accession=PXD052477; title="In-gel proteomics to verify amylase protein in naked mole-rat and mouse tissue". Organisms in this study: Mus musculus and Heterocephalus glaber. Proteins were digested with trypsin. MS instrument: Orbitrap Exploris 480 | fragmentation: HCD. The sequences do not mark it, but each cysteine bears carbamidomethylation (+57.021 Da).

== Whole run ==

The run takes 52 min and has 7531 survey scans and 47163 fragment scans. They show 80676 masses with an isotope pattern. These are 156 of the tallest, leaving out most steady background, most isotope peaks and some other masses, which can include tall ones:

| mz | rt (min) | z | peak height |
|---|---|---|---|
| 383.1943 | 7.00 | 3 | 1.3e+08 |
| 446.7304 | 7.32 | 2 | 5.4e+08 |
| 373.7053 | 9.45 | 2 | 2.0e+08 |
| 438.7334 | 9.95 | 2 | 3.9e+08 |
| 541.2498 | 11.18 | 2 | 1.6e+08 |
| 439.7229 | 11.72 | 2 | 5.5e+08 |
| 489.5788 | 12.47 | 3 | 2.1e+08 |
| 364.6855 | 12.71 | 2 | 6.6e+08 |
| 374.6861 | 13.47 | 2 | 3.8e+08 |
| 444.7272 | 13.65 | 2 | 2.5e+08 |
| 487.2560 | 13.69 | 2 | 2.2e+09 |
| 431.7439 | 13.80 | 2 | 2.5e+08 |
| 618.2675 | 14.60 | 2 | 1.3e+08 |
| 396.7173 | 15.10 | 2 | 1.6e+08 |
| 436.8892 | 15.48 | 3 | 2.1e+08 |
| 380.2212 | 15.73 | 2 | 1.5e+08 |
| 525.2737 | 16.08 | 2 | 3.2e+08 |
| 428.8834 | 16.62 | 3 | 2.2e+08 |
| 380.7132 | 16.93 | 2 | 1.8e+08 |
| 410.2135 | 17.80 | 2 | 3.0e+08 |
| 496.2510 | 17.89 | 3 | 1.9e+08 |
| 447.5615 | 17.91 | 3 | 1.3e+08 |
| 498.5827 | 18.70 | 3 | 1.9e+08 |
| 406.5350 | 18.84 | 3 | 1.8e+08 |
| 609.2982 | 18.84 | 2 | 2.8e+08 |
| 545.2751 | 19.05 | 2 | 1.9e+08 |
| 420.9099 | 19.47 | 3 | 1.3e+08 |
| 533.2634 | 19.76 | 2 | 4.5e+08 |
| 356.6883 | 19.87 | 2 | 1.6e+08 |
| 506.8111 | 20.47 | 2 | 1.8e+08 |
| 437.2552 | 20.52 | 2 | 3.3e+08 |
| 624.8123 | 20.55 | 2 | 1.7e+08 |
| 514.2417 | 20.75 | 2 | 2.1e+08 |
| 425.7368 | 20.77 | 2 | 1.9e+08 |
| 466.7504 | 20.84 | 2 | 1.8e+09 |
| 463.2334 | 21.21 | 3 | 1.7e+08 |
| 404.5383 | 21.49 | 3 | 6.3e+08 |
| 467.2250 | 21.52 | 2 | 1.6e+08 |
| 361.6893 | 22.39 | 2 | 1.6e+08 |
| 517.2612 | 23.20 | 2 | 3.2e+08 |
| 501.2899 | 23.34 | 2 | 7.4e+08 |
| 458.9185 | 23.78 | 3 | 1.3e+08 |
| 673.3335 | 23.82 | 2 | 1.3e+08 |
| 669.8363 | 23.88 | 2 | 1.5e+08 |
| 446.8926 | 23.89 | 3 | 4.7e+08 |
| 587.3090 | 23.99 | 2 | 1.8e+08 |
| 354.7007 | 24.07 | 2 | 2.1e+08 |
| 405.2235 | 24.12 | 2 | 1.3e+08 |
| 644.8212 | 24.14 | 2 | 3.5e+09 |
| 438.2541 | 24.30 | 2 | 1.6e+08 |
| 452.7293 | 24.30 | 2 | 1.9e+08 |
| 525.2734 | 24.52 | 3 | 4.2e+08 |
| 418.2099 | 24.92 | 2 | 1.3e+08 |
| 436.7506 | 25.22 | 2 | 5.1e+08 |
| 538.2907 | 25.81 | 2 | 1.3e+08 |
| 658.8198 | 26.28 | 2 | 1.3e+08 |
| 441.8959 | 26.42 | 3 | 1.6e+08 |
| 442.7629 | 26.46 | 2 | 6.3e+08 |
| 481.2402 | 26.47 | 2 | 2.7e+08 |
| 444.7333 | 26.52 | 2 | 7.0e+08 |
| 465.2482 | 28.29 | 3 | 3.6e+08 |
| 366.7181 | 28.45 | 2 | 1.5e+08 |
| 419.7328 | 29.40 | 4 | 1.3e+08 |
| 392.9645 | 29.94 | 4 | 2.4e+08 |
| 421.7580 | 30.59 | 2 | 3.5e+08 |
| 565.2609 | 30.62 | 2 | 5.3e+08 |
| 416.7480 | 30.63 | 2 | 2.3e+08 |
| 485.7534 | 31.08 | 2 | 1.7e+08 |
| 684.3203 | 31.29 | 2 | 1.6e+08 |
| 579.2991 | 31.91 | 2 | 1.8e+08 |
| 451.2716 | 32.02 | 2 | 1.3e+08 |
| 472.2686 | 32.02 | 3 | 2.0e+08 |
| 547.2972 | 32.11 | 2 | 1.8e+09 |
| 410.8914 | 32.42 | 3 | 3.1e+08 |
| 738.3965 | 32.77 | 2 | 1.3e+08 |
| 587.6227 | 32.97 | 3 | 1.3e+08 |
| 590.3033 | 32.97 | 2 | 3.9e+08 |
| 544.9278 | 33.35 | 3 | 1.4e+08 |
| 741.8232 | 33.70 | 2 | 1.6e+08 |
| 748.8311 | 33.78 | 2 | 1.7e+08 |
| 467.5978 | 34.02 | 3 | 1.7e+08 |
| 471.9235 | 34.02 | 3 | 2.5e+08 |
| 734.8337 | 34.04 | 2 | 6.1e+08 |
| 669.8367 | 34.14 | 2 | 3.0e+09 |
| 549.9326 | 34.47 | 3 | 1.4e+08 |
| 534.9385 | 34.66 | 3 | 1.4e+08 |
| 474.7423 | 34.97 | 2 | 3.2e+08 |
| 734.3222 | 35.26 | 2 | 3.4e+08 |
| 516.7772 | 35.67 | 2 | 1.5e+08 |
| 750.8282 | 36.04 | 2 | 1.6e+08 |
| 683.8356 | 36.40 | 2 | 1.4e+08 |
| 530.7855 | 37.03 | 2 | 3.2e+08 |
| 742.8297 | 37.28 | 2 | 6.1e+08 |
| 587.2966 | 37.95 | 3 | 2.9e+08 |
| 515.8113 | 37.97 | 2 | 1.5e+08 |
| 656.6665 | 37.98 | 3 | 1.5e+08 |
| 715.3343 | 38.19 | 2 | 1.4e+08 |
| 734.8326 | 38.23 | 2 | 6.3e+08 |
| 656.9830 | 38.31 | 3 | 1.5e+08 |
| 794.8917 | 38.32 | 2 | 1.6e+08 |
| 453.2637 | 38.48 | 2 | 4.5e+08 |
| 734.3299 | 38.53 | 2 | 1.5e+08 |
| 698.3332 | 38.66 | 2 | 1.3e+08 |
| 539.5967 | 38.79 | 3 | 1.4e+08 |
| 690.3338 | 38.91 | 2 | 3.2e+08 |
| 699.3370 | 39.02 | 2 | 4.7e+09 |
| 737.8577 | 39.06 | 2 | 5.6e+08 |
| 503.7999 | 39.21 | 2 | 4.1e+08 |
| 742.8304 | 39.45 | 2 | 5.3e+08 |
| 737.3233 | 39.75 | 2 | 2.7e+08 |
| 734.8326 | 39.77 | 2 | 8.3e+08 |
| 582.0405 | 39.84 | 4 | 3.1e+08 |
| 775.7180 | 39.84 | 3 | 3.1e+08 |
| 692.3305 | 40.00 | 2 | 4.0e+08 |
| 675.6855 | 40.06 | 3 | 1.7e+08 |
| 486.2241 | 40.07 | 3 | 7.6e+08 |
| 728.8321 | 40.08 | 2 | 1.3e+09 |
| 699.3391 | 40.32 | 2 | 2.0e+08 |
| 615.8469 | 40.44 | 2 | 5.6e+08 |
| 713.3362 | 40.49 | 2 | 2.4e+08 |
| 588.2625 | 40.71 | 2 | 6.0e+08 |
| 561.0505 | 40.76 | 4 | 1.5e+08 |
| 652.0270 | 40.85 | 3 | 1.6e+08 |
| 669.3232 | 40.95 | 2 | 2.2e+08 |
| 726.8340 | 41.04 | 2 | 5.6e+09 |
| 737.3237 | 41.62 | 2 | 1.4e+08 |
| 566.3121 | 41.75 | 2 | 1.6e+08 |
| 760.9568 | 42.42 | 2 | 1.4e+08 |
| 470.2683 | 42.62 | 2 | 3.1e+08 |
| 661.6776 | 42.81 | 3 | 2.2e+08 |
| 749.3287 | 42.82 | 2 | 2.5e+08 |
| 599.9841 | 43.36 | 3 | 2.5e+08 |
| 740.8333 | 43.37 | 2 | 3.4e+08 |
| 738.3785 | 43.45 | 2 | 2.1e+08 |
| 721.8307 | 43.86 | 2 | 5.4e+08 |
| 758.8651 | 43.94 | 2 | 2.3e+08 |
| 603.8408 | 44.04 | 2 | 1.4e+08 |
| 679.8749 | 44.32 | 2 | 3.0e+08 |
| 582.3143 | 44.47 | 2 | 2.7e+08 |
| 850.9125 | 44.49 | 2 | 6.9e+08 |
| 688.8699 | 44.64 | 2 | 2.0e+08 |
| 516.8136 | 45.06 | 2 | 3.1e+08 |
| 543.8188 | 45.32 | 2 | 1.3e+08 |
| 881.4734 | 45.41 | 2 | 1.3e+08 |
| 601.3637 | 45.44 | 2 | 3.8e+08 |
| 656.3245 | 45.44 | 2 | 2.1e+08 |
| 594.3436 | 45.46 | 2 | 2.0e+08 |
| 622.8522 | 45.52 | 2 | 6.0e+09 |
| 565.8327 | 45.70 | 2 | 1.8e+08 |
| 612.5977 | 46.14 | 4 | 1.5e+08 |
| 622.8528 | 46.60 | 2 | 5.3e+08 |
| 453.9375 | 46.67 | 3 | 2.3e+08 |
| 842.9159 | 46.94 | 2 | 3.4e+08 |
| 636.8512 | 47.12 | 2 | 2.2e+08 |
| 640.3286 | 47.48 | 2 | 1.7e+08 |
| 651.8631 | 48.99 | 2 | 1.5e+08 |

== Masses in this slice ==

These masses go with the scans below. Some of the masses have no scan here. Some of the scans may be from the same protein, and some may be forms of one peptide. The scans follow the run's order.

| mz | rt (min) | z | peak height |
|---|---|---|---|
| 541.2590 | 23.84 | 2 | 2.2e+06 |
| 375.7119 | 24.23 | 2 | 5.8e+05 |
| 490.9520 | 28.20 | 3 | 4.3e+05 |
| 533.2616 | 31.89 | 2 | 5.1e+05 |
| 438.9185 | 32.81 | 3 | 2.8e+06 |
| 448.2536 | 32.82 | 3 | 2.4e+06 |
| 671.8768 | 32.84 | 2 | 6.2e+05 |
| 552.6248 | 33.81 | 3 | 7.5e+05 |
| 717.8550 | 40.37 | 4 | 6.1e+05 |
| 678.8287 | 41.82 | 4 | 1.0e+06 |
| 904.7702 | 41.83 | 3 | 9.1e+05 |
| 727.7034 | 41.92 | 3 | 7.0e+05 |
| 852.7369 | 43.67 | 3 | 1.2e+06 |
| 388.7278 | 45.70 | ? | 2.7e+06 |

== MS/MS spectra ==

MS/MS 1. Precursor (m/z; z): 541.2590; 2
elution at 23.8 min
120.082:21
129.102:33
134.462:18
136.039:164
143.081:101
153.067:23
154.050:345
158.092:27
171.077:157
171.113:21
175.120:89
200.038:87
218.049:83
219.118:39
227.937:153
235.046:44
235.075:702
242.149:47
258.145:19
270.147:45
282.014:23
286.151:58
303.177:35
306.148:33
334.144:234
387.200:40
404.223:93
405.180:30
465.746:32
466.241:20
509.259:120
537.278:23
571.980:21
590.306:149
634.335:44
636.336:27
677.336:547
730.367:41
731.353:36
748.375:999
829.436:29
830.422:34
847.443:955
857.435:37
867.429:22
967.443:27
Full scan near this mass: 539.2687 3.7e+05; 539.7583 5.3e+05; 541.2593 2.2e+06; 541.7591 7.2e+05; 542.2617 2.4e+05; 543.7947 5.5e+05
Fragment matches: 175.120 y1 +R, 303.177 y2 +Q, 404.223 y3 +T, 590.306 y4 +W, 677.336 y5 +S, 748.375 y6 +A, 847.443 y7 +V, 235.075 b2 +SM[+15.9949], 334.144 b3 +V, 405.180 b4 +A, 158.092 y1-17, 286.151 y2-17, 387.200 y3-17, 730.367 y6-18, 731.353 y6-17, 829.436 y7-18, 830.422 y7-17, 171.077 b2-64, 270.147 b3-64, 306.148 a3, 509.259 precursor-64(2+), 171.113 int(VA), 258.145 int(VAS)
Rank 1: SM[+15.9949]VASWTQR
P(correct): 99%

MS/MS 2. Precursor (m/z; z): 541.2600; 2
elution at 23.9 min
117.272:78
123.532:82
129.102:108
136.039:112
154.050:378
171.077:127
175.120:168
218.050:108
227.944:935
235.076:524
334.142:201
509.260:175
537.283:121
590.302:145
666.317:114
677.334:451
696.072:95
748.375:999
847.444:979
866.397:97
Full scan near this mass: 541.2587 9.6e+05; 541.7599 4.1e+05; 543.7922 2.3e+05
The same precursor as scan 1 and at about the same time. Shared peaks include that scan's b2, b3, y1, y4, y5, y6 and y7.
Fragment matches: 175.120 y1 +R, 590.302 y4 +WTQ, 677.334 y5 +S, 748.375 y6 +A, 847.444 y7 +V, 235.076 b2 +SM[+15.9949], 334.142 b3 +V, 171.077 b2-64, 509.260 precursor-64(2+)
Rank 1: SM[+15.9949]VASWTQR
P(correct): 99%

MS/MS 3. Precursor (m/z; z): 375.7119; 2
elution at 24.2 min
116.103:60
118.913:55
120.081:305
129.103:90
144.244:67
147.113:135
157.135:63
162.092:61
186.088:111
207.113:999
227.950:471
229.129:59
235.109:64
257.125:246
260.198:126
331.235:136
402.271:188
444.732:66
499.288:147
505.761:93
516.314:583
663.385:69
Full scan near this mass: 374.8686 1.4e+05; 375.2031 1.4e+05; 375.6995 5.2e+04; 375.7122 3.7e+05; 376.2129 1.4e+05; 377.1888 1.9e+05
Fragment matches: 147.113 y1 +K, 260.198 y2 +L, 331.235 y3 +A, 402.271 y4 +A, 516.314 y5 +N, 663.385 y6 +F, 235.109 b2 +SF, 129.103 y1-18, 499.288 y5-17, 207.113 a2, 186.088 int(NA), 257.125 int(NAA), 120.081 Imm-F
Rank 1: SFNAALK
P(correct): 99%

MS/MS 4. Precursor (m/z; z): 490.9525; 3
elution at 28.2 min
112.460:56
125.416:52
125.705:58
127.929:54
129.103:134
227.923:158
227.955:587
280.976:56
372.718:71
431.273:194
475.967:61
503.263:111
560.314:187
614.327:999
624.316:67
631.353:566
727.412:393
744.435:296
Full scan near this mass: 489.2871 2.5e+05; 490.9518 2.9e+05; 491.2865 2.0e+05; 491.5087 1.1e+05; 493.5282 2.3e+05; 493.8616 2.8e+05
Fragment matches: 431.273 y3 +QRK, 560.314 y4 +E, 631.353 y5 +A, 744.435 y6 +L, 372.718 y6(2+), 614.327 b6, 727.412 b7 +I, 129.103 y1-18
Rank 1: RALASDILAEQRK
P(correct): 90%

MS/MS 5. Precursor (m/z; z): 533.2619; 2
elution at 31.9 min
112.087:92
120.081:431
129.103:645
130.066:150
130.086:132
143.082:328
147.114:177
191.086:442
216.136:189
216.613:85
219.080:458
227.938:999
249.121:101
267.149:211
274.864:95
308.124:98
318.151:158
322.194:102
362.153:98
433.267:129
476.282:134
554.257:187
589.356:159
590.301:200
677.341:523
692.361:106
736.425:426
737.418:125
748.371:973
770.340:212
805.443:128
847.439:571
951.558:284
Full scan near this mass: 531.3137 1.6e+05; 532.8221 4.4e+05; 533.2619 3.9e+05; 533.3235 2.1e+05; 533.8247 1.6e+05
Relative to scan 1, the neutral mass is about 15.99 Da lighter. Recurring here: that scan's y4, y5, y6 and y7. Shifted by that mass: scan 1's b2 to 219.080, b3 to 318.151.
Fragment matches: 590.301 y4, 677.341 y5 +S, 748.371 y6 +A, 847.439 y7 +V, 219.080 b2 +SM, 318.151 b3 +V, 191.086 a2, 112.087 Imm-R-17
Rank 1: SMVASWTQR
P(correct): 99%
Looks chimeric with: ISKFTEVLK (2+, m/z 532.82): 147.114 y1, 476.282 b4, 589.356 y5, 736.425 y6, 805.443 b7

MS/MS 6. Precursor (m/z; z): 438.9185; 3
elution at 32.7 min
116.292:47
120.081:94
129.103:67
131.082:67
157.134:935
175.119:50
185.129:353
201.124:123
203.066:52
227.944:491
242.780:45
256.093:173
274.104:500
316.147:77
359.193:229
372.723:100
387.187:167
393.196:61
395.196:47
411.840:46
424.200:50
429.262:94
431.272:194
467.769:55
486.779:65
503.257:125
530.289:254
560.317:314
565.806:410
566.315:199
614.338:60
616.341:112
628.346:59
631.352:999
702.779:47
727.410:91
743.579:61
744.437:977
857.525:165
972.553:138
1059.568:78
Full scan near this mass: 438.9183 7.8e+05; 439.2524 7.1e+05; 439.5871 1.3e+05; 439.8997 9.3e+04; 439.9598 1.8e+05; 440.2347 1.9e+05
Against scan 4, the neutral mass is about 156.10 Da lighter. Shared peaks include scan 4's y3, y4, y5, y6 and y6(2+).
Fragment matches: 431.272 y3 +QRK, 560.317 y4 +E, 631.352 y5 +A, 744.437 y6 +L, 372.723 y6(2+), 857.525 y7 +I, 429.262 y7(2+), 972.553 y8 +D, 486.779 y8(2+), 1059.568 y9 +S, 530.289 y9(2+), 565.806 y10(2+) +A, 185.129 b2 +AL, 129.103 y1-18, 614.338 y5-17, 727.410 y6-17, 157.134 a2, 203.066 int(SD), 256.093 int(ASD-18), 274.104 int(ASD), 387.187 int(LASD)
Rank 1: ALASDILAEQRK
P(correct): 99%

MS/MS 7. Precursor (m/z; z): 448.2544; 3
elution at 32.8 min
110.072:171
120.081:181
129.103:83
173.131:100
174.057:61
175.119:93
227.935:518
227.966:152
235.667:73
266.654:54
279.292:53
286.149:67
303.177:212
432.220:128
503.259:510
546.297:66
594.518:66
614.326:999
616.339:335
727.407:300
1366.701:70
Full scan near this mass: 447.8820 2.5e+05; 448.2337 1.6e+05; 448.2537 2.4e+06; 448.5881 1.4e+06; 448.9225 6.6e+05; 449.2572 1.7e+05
Against scan 4, the neutral mass is about 128.09 Da lighter. Shared peaks include that scan's b6 and b7. Moved by the same mass: scan 4's y3 to 303.177 (y2 here), y4 to 432.220 (y3 here), y5 to 503.259 (y4 here), y6 to 616.339 (y5 here).
Fragment matches: 175.119 y1 +R, 303.177 y2 +Q, 432.220 y3 +E, 503.259 y4 +A, 616.339 y5 +L, 614.326 b6, 727.407 b7 +I, 286.149 y2-17
Rank 1: RALASDILAEQR
P(correct): 99%

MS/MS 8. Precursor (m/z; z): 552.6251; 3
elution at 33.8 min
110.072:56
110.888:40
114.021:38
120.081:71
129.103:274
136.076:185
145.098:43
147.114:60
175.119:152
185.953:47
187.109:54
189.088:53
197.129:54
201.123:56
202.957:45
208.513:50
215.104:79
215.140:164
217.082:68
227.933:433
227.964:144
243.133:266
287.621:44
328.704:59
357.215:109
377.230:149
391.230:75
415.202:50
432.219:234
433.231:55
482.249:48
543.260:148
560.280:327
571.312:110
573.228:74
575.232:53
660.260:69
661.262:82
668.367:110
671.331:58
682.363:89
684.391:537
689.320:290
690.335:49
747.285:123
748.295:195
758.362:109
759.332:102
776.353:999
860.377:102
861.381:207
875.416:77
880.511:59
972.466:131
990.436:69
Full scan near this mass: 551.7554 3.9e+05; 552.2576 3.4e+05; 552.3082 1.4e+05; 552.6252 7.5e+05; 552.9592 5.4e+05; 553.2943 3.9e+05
Fragment matches: 175.119 y1 +R, 432.219 y3 +QE, 560.280 y4 +Q, 689.320 y5 +E, 776.353 y6 +S, 875.416 y7 +V, 972.466 y8 +P, 215.104 b2 +VD, 571.312 b5 +IKD, 684.391 b6 +L, 391.230 b7(2+) +P, 880.511 b8 +V, 543.260 y4-17, 759.332 y6-17, 187.109 a2, 189.088 int(SE-28), 197.129 int(PV), 217.082 int(SE), 357.215 int(DIK)
Rank 1: VDIKDLPVSEQQER
P(correct): 99%

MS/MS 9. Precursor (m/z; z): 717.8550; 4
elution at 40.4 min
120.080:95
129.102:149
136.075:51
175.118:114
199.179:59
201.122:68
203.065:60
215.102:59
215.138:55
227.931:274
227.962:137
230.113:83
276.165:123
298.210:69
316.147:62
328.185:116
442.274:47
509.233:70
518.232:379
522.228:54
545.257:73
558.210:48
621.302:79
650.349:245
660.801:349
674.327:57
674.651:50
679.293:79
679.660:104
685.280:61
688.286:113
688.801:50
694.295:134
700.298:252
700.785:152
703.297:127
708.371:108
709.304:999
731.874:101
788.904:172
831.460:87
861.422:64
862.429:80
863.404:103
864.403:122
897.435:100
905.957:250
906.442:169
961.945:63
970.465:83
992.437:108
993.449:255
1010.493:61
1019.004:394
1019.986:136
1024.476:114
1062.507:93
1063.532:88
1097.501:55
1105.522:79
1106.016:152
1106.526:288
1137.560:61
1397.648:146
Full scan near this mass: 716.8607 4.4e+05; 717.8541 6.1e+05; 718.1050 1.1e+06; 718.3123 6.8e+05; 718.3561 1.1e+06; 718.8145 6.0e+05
Fragment matches: 175.118 y1 +R, 650.349 y11(2+), 731.874 y12(2+) +Y, 788.904 y13(2+) +N, 862.429 y14(2+) +F, 905.957 y15(2+) +S, 970.465 y16(2+) +E, 1019.004 y17(2+) +P, 679.660 y17(3+), 1062.507 y18(2+) +S, 1106.016 y19(2+) +S, 203.065 b2 +SD, 316.147 b3 +I, 545.257 b6 +TGA, 897.435 y15-17(2+), 961.945 y16-17(2+), 1010.493 y17-17(2+), 1097.501 y19-17(2+), 230.113 int(TGA), 120.080 Imm-F, 136.075 Imm-Y, 1106.526 y19(2+) iso1
Rank 1: SDITGALSSPESFNYGVEAHEAFKRR
P(correct): 99%
Looks chimeric with: VDILENQVMDTR (2+, m/z 716.86): 215.102 b2, 276.165 y2, 328.185 b3, 522.228 y4, 621.302 y5, 863.404 y7, 992.437 y8, 1105.522 y9

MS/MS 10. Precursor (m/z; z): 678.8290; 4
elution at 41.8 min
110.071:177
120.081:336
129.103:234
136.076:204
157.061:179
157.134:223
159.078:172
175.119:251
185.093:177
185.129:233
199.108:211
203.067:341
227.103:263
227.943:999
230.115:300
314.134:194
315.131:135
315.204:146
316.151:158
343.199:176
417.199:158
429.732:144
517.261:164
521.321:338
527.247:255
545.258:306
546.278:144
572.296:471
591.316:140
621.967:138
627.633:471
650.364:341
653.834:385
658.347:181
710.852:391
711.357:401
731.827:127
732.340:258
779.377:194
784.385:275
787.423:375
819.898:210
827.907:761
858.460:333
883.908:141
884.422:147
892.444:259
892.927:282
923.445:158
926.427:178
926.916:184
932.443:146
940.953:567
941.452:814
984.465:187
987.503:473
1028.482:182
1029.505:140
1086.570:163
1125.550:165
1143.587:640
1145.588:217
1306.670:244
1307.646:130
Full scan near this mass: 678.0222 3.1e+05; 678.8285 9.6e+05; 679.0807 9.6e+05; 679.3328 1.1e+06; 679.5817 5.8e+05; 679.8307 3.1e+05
Against scan 9, this peptide measures about 156.10 Da lighter. Shared peaks include that scan's b2, b3, b6 and y1. Moved by the same mass, divided by the ion's charge: that scan's y11(2+) to 572.296 (y10(2+) here), y12(2+) to 653.834 (y11(2+) here), y13(2+) to 710.852 (y12(2+) here), y14(2+) to 784.385 (y13(2+) here), y15(2+) to 827.907 (y14(2+) here).
Fragment matches: 175.119 y1 +R, 521.321 y4 +AFK, 650.364 y5 +E, 787.423 y6 +H, 858.460 y7 +A, 429.732 y7(2+), 987.503 y8 +E, 1086.570 y9 +V, 1143.587 y10 +G, 572.296 y10(2+), 1306.670 y11 +Y, 653.834 y11(2+), 710.852 y12(2+) +N, 784.385 y13(2+) +F, 827.907 y14(2+) +S, 940.953 y16(2+) +PE, 627.633 y16(3+), 984.465 y17(2+) +S, 203.067 b2 +SD, 316.151 b3 +I, 417.199 b4 +T, 545.258 b6 +GA, 658.347 b7 +L, 883.908 y15-17(2+), 932.443 y16-17(2+), 527.247 b6-18, 517.261 a6, 157.134 int(AL-28), 159.078 int(TG), 185.093 int(SP), 185.129 int(AL), 199.108 int(PE-28), 227.103 int(PE), 230.115 int(TGA), 314.134 int(SPE), 343.199 int(ITGA), 110.071 Imm-H, 120.081 Imm-F, 136.076 Imm-Y, 711.357 y12(2+) iso1, 941.452 y16(2+) iso1
Rank 1: SDITGALSSPESFNYGVEAHEAFKR
P(correct): 99%

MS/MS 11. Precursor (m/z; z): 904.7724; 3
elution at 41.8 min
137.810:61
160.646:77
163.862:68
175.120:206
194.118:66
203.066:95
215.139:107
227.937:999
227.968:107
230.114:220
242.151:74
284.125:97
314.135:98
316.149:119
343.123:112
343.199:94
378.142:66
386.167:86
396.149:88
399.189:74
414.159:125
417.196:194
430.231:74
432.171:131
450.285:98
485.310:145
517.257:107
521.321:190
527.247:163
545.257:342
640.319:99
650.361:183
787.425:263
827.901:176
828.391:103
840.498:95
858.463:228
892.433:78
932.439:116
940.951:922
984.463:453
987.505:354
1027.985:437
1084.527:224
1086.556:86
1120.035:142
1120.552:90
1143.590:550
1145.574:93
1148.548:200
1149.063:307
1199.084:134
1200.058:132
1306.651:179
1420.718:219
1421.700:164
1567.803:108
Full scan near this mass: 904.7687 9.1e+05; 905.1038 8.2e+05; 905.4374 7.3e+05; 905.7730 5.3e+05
Same neutral mass as scan 10, at another charge and at about the same time. The peaks in common include scan 10's y7, y8, y9, y10, y11, y14(2+), y16(2+) and y17(2+).
Fragment matches: 175.120 y1 +R, 450.285 y3 +FK, 521.321 y4 +A, 650.361 y5 +E, 787.425 y6 +H, 858.463 y7 +A, 987.505 y8 +E, 1086.556 y9 +V, 1143.590 y10 +G, 1306.651 y11 +Y, 1420.718 y12 +N, 827.901 y14(2+) +SF, 892.433 y15(2+) +E, 940.951 y16(2+) +P, 984.463 y17(2+) +S, 1027.985 y18(2+) +S, 1084.527 y19(2+) +L, 1120.035 y20(2+) +A, 1148.548 y21(2+) +G, 1199.084 y22(2+) +T, 203.066 b2 +SD, 316.149 b3 +I, 417.196 b4 +T, 545.257 b6 +GA, 932.439 y16-17(2+), 399.189 b4-18, 527.247 b6-18, 640.319 b7-18, 215.139 int(IT), 230.114 int(TGA), 242.151 int(GAL), 314.135 int(SPE), 343.199 int(ITGA)
Rank 1: SDITGALSSPESFNYGVEAHEAFKR
P(correct): 99%

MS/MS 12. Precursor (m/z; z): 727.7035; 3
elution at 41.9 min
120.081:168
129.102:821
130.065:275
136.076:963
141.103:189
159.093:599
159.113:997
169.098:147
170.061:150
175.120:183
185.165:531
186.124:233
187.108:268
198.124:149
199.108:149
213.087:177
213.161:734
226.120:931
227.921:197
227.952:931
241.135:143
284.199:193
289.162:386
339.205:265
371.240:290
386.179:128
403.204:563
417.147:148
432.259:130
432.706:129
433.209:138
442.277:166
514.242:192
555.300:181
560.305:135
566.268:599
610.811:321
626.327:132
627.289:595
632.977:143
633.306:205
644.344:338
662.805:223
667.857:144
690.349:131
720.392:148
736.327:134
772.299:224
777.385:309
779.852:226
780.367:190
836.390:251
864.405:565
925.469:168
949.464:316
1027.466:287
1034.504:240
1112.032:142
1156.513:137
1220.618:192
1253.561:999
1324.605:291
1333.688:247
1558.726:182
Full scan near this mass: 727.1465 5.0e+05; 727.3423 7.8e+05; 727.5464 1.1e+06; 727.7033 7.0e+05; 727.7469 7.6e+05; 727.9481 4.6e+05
Fragment matches: 432.259 y3 +ERK, 690.349 y5 +EE, 777.385 y6 +S, 864.405 y7 +S, 432.706 y7(2+), 1027.466 y8 +Y, 514.242 y8(2+), 1156.513 y9 +E, 1253.561 y10 +P, 627.289 y10(2+), 1324.605 y11 +A, 662.805 y11(2+), 736.327 y12(2+) +F, 1558.726 y13 +S, 779.852 y13(2+), 836.390 y14(2+) +I, 213.161 b2 +VL, 284.199 b3 +A, 129.102 y1-18, 185.165 a2, 339.205 int(PQI), 644.344 int(PQISFA), 120.081 Imm-F, 136.076 Imm-Y, 433.209 y7(2+) iso1
Rank 1: VLAPQISFAPEYSSEEERK as its M+1 isotope
P(correct): 99%

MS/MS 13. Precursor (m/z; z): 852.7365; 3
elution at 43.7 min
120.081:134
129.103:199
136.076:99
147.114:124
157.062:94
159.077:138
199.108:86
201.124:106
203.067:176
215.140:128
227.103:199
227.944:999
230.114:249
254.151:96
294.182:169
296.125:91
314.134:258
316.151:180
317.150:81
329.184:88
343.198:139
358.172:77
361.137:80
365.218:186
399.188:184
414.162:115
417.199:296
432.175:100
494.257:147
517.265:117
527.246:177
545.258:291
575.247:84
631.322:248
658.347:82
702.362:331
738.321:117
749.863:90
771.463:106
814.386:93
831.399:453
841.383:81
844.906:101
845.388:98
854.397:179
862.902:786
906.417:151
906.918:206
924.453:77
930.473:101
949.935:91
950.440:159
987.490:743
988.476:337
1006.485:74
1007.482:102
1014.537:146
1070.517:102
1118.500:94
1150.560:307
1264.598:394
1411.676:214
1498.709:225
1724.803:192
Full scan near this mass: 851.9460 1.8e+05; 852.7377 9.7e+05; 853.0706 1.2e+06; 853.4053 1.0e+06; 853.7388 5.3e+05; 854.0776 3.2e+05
Relative to scan 10, this peptide measures about 156.10 Da lighter. The peaks in common include that scan's b2, b3, b4, b6 and b7. Moved by the same mass: that scan's y4 to 365.218 (y3 here), y5 to 494.257 (y4 here), y6 to 631.322 (y5 here), y7 to 702.362 (y6 here), y8 to 831.399 (y7 here).
Fragment matches: 147.114 y1 +K, 294.182 y2 +F, 365.218 y3 +A, 494.257 y4 +E, 631.322 y5 +H, 702.362 y6 +A, 831.399 y7 +E, 930.473 y8 +V, 987.490 y9 +G, 1150.560 y10 +Y, 1264.598 y11 +N, 1411.676 y12 +F, 1498.709 y13 +S, 749.863 y13(2+), 814.386 y14(2+) +E, 1724.803 y15 +P, 862.902 y15(2+), 906.417 y16(2+) +S, 949.935 y17(2+) +S, 1006.485 y18(2+) +L, 1070.517 y20(2+) +GA, 203.067 b2 +SD, 316.151 b3 +I, 417.199 b4 +T, 545.258 b6 +GA, 658.347 b7 +L, 129.103 y1-18, 854.397 y15-17(2+), 399.188 b4-18, 527.246 b6-18, 517.265 a6, 159.077 int(TG), 199.108 int(PE-28), 201.124 int(LS), 215.140 int(IT), 227.103 int(PE), 230.114 int(TGA), 296.125 int(SPE-18), 314.134 int(SPE), 329.184 int(GALS), 343.198 int(ITGA), 575.247 int(PESFN), 120.081 Imm-F, 136.076 Imm-Y, 906.918 y16(2+) iso1, 950.440 y17(2+) iso1
Rank 1: SDITGALSSPESFNYGVEAHEAFK
P(correct): 99%

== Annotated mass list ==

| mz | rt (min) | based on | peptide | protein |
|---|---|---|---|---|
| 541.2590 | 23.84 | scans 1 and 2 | SM[+15.9949]VASWTQR | Nqo2 |
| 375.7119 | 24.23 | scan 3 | SFNAALK | Nqo2 |
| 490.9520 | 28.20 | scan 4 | RALASDILAEQRK | Nqo2 |
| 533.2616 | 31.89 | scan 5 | SMVASWTQR | Nqo2 |
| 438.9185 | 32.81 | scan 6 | ALASDILAEQRK | Nqo2 |
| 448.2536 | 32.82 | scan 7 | RALASDILAEQR | Nqo2 |
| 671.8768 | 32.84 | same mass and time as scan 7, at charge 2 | RALASDILAEQR | Nqo2 |
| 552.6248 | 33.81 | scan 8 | VDIKDLPVSEQQER | Psmd13 |
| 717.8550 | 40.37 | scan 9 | SDITGALSSPESFNYGVEAHEAFKRR | Nqo2 |
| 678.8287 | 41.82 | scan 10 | SDITGALSSPESFNYGVEAHEAFKR | Nqo2 |
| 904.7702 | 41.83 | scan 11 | SDITGALSSPESFNYGVEAHEAFKR | Nqo2 |
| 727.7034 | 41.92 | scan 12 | VLAPQISFAPEYSSEEERK as its M+1 isotope | Nqo2 |
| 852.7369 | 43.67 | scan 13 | SDITGALSSPESFNYGVEAHEAFK | Nqo2 |
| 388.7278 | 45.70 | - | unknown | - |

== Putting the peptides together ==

- Scans 1, 2, 3, 4, 5, 6, 7, 9, 10, 11, 12 and 13: 9 peptides of Ribosyldihydronicotinamide dehydrogenase [quinone] (Nqo2, A0AAX6PBJ2, Heterocephalus glaber). These scans cover residues 17-23, 54-91 and 184-211 of its 231 residues.